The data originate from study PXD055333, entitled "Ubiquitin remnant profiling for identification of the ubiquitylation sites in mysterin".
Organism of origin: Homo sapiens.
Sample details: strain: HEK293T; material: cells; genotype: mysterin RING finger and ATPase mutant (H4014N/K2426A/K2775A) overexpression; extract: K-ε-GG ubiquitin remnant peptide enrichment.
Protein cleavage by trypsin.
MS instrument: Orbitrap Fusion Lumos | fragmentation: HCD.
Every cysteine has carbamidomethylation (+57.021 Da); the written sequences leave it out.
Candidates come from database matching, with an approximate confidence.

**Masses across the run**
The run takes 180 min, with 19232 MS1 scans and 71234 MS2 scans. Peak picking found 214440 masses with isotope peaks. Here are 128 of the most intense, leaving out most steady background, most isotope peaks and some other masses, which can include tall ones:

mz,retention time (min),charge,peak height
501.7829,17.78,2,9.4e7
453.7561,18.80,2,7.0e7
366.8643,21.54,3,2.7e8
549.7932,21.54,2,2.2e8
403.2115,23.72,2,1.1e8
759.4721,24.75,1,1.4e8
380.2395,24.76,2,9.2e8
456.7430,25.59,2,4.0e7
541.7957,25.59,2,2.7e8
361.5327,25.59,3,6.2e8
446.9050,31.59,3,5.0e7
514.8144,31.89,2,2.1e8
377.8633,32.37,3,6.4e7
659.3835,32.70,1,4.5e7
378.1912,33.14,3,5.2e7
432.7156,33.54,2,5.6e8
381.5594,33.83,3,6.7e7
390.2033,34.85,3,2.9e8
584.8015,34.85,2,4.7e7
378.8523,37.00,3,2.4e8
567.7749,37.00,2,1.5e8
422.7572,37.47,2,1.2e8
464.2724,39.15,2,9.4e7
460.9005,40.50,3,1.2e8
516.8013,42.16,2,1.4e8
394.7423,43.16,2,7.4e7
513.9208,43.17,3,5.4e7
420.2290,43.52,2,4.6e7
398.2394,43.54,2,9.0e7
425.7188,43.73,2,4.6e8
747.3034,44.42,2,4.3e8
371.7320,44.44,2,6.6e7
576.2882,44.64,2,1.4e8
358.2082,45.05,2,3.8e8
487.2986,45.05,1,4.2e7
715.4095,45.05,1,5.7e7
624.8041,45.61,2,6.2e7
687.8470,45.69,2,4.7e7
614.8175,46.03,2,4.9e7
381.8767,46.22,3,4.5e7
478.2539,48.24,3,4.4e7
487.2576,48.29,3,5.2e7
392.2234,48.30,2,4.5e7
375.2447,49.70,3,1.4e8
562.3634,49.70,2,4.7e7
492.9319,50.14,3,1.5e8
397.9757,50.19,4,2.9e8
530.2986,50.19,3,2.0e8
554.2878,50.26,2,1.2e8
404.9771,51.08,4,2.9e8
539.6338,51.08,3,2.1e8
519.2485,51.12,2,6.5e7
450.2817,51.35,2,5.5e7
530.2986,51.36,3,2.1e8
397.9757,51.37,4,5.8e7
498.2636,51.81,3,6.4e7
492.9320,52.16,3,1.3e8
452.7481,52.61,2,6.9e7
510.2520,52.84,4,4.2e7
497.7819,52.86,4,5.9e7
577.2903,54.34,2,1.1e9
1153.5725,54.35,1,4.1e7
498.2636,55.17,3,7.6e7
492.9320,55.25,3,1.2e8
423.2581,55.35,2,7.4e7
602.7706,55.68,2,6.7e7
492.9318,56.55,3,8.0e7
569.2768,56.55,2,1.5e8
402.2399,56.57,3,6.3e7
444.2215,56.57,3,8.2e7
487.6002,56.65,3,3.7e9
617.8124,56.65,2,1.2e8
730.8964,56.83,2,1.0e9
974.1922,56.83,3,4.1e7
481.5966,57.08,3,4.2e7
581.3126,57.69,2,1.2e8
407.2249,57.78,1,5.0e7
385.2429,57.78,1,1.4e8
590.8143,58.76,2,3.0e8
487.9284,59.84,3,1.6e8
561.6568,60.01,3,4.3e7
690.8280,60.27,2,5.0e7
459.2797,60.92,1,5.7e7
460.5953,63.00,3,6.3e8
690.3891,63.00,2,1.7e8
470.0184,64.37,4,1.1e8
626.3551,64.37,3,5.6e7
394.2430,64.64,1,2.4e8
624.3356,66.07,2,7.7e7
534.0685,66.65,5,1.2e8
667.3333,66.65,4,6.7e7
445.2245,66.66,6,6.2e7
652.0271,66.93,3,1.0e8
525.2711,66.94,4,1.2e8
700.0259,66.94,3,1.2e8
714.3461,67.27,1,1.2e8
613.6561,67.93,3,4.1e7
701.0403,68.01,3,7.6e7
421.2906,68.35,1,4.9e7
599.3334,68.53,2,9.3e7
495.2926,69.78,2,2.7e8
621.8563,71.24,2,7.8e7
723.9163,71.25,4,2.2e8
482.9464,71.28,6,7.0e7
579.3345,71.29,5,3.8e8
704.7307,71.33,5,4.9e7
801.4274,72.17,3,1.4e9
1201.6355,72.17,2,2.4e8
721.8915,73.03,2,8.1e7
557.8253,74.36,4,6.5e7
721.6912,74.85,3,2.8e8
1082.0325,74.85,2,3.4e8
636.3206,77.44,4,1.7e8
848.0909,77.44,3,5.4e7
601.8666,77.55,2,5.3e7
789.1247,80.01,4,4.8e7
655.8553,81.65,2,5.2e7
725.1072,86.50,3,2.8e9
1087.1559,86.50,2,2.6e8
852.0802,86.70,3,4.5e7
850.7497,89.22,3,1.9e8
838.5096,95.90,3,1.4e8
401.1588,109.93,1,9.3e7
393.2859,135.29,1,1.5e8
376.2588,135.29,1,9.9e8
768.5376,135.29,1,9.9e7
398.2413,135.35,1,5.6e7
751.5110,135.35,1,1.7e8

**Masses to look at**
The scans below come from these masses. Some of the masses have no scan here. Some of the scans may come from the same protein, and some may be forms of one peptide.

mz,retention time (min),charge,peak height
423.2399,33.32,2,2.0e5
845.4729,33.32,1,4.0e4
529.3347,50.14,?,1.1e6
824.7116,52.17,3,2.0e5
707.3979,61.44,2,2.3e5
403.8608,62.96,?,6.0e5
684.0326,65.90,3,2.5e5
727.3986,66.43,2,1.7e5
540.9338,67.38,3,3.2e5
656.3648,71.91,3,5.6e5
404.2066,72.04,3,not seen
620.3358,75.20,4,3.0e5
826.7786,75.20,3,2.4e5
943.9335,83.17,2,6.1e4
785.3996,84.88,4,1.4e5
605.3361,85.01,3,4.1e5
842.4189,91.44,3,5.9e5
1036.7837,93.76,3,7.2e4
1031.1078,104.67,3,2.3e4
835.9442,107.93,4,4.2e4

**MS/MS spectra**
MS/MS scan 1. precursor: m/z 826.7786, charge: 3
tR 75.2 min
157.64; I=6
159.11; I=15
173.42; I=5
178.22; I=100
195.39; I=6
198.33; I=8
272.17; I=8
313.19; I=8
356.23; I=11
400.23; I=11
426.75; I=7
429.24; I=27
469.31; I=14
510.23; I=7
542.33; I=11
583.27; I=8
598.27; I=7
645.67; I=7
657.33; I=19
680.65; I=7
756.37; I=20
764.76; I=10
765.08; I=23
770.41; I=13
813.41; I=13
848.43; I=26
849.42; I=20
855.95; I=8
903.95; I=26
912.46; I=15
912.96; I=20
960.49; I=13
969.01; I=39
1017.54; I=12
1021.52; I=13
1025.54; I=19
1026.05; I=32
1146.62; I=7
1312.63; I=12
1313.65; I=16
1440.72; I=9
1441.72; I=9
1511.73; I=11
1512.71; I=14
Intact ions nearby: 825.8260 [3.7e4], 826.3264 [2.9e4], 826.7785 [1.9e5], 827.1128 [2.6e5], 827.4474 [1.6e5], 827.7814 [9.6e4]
Fragment ions: 159.11 a2; 272.17 y2; 313.19 internal-LQA; 356.23 internal-K(gg)L; 400.23 y3; 429.24 b3; 469.31 internal-K(gg)LL; 542.33 b4; 657.33 y5; 756.37 y12²⁺; 770.41 y6; 848.43 y14²⁺; 903.95 y15-NH3²⁺; 912.46 y15²⁺; 912.96 y15²⁺ iso1; 960.49 y16-NH3²⁺; 969.01 y16²⁺; 1021.52 y8; 1025.54 y17²⁺; 1026.05 y17²⁺ iso1; 1146.62 y18²⁺; 1312.63 y10; 1313.65 y10 iso1; 1511.73 y12
Possible identities:
1) SVK(gg)LLQALAQYQNHLQEQPR - confident, 99%

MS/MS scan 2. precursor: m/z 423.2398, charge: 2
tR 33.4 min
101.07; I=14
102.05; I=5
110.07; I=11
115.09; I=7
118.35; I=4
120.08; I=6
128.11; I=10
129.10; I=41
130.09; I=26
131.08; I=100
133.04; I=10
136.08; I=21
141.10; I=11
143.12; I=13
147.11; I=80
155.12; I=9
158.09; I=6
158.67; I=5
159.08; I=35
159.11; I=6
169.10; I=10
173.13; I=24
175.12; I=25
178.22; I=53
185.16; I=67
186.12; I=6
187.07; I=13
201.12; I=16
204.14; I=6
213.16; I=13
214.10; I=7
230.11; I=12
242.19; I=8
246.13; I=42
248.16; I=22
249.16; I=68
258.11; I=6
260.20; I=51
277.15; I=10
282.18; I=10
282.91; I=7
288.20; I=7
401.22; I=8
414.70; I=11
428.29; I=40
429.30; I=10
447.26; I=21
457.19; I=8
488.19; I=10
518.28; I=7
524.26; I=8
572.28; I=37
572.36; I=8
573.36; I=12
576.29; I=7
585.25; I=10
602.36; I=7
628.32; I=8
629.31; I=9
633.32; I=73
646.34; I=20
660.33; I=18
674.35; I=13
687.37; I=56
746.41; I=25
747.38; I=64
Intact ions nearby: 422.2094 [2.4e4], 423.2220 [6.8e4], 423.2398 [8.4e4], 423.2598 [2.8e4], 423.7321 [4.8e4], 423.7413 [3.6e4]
Fragment ions: 101.07 immonium Q; 102.05 immonium E; 129.10 y1-H2O; 130.09 y1-NH3; 147.11 y1; 185.16 a2; 213.16 b2; 242.19 a3; 248.16 y2; 258.11 internal-GEA; 447.26 y4; 576.29 y5; 633.32 y6; 746.41 y7
Possible identities:
1) VLGEAQTK - fairly confident, 95%

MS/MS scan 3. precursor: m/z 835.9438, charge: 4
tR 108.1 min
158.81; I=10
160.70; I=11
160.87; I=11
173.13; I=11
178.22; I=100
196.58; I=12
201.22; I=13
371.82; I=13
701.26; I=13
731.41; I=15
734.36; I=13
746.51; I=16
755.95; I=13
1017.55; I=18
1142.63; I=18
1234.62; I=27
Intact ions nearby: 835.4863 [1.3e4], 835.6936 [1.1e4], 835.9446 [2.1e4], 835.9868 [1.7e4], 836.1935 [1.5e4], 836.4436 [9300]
Fragment ions: none made
Possible identities: unknown

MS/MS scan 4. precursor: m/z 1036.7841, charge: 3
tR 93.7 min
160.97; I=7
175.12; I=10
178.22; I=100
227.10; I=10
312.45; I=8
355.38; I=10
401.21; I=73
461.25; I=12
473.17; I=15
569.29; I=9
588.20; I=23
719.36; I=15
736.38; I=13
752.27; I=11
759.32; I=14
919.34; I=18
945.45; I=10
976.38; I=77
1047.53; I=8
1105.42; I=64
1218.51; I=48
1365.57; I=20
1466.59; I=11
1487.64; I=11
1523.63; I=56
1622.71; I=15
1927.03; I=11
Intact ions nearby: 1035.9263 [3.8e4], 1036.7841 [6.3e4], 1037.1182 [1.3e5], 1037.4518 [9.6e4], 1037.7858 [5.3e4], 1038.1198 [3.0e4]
Fragment ions: 175.12 y1; 227.10 internal-PE; 401.21 y3; 461.25 internal-K(gg)FA; 473.17 internal-PEMD; 588.20 internal-PEMDD; 719.36 b5-NH3; 736.38 b5; 759.32 y6; 919.34 y7; 945.45 b7-NH3; 976.38 y8; 1105.42 y9; 1218.51 y10; 1365.57 y11; 1523.63 y13; 1622.71 y14
Possible identities:
1) QFK(gg)FAPEMDDYVGTFLEGCQDDPER - fairly confident, 90%

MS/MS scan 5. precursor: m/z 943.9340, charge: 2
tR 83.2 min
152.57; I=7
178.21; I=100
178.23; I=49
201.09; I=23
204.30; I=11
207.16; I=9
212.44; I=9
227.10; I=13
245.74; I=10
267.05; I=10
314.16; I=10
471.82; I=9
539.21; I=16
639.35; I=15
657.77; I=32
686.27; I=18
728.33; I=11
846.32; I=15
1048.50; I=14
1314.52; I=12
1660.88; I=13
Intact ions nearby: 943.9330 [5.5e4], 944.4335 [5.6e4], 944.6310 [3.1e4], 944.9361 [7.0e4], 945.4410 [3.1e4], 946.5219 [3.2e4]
Fragment ions: 201.09 y2-H2O; 539.21 b5; 657.77 b10²⁺; 686.27 b6; 846.32 b7; 1314.52 b10
Possible identities:
1) (pyro)-QSNPEFCPEK(gg)VALAEA - fairly confident, 90%

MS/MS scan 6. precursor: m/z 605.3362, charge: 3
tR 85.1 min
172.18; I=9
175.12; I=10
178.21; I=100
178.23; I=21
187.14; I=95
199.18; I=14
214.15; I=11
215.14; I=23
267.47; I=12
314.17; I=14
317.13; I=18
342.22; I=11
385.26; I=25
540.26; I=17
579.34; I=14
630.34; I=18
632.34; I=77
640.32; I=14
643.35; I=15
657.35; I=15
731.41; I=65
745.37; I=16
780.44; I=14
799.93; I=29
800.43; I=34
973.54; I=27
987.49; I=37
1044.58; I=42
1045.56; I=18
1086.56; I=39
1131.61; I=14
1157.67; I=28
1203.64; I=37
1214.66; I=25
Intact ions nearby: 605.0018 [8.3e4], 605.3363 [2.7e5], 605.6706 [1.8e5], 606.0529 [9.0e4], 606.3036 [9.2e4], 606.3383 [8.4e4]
Fragment ions: 175.12 y1; 214.15 a2; 317.13 internal-MGQ; 540.26 b5-H2O; 579.34 y9²⁺; 632.34 y5; 640.32 b6-NH3; 657.35 b6; 731.41 y6; 973.54 y7; 1044.58 y8; 1157.67 y9
Possible identities:
1) QLMGQVLAK(gg)VTENLR - fairly confident, 90%

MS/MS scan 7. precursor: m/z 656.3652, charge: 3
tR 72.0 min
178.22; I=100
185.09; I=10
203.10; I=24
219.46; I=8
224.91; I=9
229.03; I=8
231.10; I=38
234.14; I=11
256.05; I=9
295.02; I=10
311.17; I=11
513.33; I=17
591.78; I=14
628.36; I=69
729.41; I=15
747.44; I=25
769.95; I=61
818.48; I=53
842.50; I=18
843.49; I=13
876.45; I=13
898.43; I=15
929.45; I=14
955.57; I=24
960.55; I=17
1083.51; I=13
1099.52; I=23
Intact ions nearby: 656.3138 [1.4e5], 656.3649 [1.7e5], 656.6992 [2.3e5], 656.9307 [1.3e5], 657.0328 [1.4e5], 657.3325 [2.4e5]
Fragment ions: 203.10 a2; 231.10 b2; 234.14 y2; 747.44 y6; 769.95 y14²⁺; 818.48 y15²⁺; 876.45 b9-H2O; 960.55 y8
Possible identities:
1) TETPPPLASLNVSK(gg)LASK - leaning, 80%
2) TETPPPLASLNVSKLASK(gg) - doubtful, 10%

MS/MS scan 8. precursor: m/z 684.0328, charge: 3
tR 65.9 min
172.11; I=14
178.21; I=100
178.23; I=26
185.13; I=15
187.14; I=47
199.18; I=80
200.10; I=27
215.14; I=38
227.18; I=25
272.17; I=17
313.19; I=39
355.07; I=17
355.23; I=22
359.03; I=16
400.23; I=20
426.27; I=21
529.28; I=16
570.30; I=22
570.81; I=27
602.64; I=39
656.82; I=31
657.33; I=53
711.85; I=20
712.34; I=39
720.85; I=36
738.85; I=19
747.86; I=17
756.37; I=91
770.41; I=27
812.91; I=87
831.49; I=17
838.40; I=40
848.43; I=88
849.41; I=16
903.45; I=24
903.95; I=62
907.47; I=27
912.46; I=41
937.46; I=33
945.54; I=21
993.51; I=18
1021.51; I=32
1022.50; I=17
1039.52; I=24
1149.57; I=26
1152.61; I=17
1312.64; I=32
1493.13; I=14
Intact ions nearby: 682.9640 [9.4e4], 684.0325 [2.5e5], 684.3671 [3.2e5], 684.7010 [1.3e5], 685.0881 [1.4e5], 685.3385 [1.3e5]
Compared with scan 1, the neutral mass is about 428.24 Da lighter. Shared peaks include that scan's y3, y5, y6, y8, y10, y12²⁺, y14²⁺ and y15²⁺.
Fragment ions: 172.11 internal-QA-CO; 185.13 internal-AL; 199.18 a2; 200.10 internal-QA; 227.18 b2; 272.17 y2; 313.19 internal-LQA; 355.23 b3; 400.23 y3; 426.27 b4; 529.28 y4; 656.82 y10²⁺; 657.33 y5; 711.85 y11-H2O²⁺; 712.34 y11-NH3²⁺; 720.85 y11²⁺; 747.86 y12-NH3²⁺; 756.37 y12²⁺; 770.41 y6; 812.91 y13²⁺; 848.43 y14²⁺; 903.45 y15-H2O²⁺; 903.95 y15-NH3²⁺; 907.47 y7; 912.46 y15²⁺; 1021.51 y8; 1149.57 y9; 1312.64 y10
Possible identities:
1) LLQALAQYQNHLQEQPR - confident, 99%

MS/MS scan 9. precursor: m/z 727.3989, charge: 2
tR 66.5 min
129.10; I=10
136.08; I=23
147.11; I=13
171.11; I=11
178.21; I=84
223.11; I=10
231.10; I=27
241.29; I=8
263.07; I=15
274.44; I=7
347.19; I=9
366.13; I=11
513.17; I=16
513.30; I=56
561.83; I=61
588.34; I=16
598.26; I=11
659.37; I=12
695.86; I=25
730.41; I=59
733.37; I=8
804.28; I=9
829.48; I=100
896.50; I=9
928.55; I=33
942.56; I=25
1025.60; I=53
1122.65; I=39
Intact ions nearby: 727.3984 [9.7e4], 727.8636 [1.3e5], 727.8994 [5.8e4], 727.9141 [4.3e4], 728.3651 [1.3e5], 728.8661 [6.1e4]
Fragment ions: 129.10 y1-H2O; 147.11 y1; 231.10 b2; 513.30 y10²⁺; 561.83 y11²⁺; 928.55 y9; 1025.60 y10; 1122.65 y11
Possible identities:
1) TETPPPLASLNVSK - fairly confident, 90%
Another precursor seems to contribute: YSDM(ox)IVAAIQAEK, charge 2, m/z 727.86; its peaks: 347.19 y3; 366.13 b3; 513.17 b4; 659.37 y6; 730.41 y7; 829.48 y8; 942.56 y9

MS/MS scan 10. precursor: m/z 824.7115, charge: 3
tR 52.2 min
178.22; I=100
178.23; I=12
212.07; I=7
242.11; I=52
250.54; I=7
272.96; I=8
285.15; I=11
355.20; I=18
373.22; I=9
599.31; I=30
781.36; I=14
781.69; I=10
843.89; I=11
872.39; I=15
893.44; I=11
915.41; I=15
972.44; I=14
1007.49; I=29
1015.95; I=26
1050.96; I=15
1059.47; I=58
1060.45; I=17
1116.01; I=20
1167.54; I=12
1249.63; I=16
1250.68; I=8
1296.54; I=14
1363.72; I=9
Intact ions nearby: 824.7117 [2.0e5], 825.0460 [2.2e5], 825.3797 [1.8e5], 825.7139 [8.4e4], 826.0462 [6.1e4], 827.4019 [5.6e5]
Fragment ions: 242.11 b2; 355.20 b3; 373.22 y3; 599.31 y5; 915.41 y15²⁺; 972.44 y16²⁺; 1007.49 y9; 1015.95 y17²⁺; 1050.96 y18-NH3²⁺; 1059.47 y18²⁺; 1116.01 y19²⁺; 1167.54 y10; 1296.54 y11
Possible identities:
1) (ac)-AQISSNSGFK(gg)ECPSSHPEPTR - confident, 99%

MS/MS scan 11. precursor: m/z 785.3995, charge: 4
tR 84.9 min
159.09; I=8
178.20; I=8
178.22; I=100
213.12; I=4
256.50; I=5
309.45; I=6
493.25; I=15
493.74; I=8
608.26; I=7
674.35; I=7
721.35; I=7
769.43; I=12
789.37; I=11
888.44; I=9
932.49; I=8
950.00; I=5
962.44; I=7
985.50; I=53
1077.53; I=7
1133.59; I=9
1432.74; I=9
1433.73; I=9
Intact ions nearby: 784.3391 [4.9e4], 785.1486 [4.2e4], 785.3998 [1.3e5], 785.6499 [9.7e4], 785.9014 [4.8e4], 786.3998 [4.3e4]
Fragment ions: none made
Possible identities: not identified

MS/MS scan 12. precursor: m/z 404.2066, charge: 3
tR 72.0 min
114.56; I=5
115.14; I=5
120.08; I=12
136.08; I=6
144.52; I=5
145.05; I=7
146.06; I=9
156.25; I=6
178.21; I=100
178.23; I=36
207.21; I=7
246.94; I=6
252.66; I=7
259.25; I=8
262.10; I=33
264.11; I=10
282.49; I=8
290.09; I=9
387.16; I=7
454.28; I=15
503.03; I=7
Fragment ions: none made
Possible identities: no reliable match

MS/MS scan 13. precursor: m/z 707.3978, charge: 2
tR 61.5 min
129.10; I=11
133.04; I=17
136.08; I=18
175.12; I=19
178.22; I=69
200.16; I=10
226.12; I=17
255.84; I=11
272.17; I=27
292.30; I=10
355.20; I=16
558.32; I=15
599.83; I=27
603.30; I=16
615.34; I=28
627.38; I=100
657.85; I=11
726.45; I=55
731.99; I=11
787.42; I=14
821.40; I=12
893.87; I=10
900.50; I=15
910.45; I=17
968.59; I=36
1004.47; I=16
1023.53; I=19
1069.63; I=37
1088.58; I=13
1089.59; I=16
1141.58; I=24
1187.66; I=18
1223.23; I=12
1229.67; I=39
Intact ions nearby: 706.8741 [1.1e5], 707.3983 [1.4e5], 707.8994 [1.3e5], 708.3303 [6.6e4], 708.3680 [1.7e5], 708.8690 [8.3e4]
Fragment ions: 133.04 immonium C(cam); 175.12 y1; 603.30 internal-CTK(gg)V; 615.34 y9²⁺; 627.38 y5; 726.45 y6; 787.42 b6; 968.59 y7; 1069.63 y8; 1229.67 y9
Possible identities:
1) ALCTK(gg)VPELIR - confident, 99%

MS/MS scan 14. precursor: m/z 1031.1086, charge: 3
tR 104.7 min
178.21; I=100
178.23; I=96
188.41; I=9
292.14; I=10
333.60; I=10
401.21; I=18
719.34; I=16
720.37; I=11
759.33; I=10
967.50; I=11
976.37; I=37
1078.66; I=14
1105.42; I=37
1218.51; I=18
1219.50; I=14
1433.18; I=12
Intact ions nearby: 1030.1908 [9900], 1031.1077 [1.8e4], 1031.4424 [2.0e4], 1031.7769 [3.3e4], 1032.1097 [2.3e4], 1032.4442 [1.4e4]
Against scan 4, the neutral mass is about 17.03 Da lighter. Shared peaks include scan 4's y3, y6, y8, y9 and y10. Moved by the same mass: that scan's b5 to 719.34.
Fragment ions: 401.21 y3; 719.34 b5; 759.33 y6; 976.37 y8; 1105.42 y9; 1218.51 y10
Possible identities:
1) (pyro)-QFK(gg)FAPEMDDYVGTFLEGCQDDPER - fairly confident, 90%

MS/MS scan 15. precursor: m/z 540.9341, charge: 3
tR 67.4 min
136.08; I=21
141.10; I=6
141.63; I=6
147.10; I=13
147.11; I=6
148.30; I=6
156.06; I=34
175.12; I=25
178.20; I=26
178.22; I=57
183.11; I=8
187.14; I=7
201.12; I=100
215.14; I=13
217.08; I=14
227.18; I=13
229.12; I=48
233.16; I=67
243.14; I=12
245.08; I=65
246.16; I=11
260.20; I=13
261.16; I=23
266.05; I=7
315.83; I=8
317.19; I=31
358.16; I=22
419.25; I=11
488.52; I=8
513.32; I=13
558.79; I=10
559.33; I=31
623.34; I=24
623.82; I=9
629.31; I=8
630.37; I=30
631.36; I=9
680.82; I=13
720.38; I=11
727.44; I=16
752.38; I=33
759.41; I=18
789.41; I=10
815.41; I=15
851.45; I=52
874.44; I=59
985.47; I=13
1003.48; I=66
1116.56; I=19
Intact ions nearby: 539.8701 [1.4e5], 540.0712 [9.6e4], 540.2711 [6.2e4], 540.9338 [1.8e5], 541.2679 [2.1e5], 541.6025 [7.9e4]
Fragment ions: 175.12 y1; 233.16 a2; 246.16 y2; 261.16 b2; 317.19 y3; 358.16 internal-LDE; 558.79 y9²⁺; 559.33 y4; 630.37 y5; 680.82 y11²⁺; 759.41 y6; 874.44 y7; 985.47 y8-H2O; 1003.48 y8; 1116.56 y9
Possible identities:
1) FLDELEDEAK(gg)AAR - confident, 99%

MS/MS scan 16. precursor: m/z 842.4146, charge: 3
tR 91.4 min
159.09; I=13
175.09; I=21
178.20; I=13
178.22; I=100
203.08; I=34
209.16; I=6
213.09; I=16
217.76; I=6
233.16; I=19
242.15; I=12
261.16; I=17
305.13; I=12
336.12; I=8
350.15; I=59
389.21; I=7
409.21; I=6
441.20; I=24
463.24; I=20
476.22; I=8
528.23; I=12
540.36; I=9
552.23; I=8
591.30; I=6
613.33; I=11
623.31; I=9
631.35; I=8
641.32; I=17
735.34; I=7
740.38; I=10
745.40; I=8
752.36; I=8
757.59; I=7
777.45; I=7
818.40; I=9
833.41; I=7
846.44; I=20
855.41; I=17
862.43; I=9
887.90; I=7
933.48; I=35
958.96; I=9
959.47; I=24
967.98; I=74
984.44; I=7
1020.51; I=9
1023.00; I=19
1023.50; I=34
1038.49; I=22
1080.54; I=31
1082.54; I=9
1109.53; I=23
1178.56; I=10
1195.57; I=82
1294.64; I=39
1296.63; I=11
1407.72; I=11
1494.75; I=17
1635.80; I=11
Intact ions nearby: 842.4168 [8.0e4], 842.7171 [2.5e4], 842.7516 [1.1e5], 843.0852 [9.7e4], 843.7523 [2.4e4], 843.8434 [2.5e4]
Fragment ions: 175.09 a2; 203.08 b2; 213.09 internal-PD; 233.16 internal-FL-CO; 242.15 internal-LQ; 261.16 internal-FL; 350.15 b3; 441.20 internal-PDLD; 463.24 b4; 528.23 internal-PDLDS; 591.30 b5; 631.35 y4; 641.32 internal-PDLDSL; 745.40 y5; 846.44 y6; 933.48 y7; 959.47 y16-NH3²⁺; 967.98 y16²⁺; 1023.00 y17-H2O²⁺; 1023.50 y17-NH3²⁺; 1080.54 y8; 1178.56 y9-NH3; 1195.57 y9; 1294.64 y10; 1407.72 y11; 1494.75 y12
Possible identities:
1) AMFLQPDLDSLVDFSTNNQK(gg)K - fairly confident, 95%

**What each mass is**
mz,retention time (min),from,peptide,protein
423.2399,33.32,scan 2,VLGEAQTK,MYBBP1A
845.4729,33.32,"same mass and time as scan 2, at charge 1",VLGEAQTK,MYBBP1A
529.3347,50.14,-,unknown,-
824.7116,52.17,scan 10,(ac)-AQISSNSGFK(gg)ECPSSHPEPTR,PIK3C2A
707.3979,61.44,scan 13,ALCTK(gg)VPELIR,BAX
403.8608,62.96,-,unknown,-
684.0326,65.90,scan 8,LLQALAQYQNHLQEQPR,MYBBP1A
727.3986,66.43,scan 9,TETPPPLASLNVSK,LSM12
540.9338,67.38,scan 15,FLDELEDEAK(gg)AAR,COA3
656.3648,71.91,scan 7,TETPPPLASLNVSK(gg)LASK (site uncertain),LSM12
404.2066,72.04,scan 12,unknown,-
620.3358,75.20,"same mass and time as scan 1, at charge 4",SVK(gg)LLQALAQYQNHLQEQPR,MYBBP1A
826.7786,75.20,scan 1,SVK(gg)LLQALAQYQNHLQEQPR,MYBBP1A
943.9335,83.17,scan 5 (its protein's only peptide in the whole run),(pyro)-QSNPEFCPEK(gg)VALAEA,TMEM248 (rests on one peptide)
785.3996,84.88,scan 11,unknown,-
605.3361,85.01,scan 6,QLMGQVLAK(gg)VTENLR,MYBBP1A
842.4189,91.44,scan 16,AMFLQPDLDSLVDFSTNNQK(gg)K,MYBBP1A
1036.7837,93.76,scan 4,QFK(gg)FAPEMDDYVGTFLEGCQDDPER,MYBBP1A
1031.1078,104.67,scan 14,(pyro)-QFK(gg)FAPEMDDYVGTFLEGCQDDPER,MYBBP1A
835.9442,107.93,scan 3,unknown,-

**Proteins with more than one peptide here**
- Scans 1, 2, 4, 6, 8, 14 and 16: 6 peptides of Myb-binding protein 1A (MYBBP1A, Q9BQG0). These scans cover residues 159-178, 345-369, 412-432 and 1054-1076 of its 1328 residues.
- Scans 7 and 9: 2 peptides of Protein LSM12 (LSM12, Q3MHD2). These scans cover residues 73-90 of its 195 residues.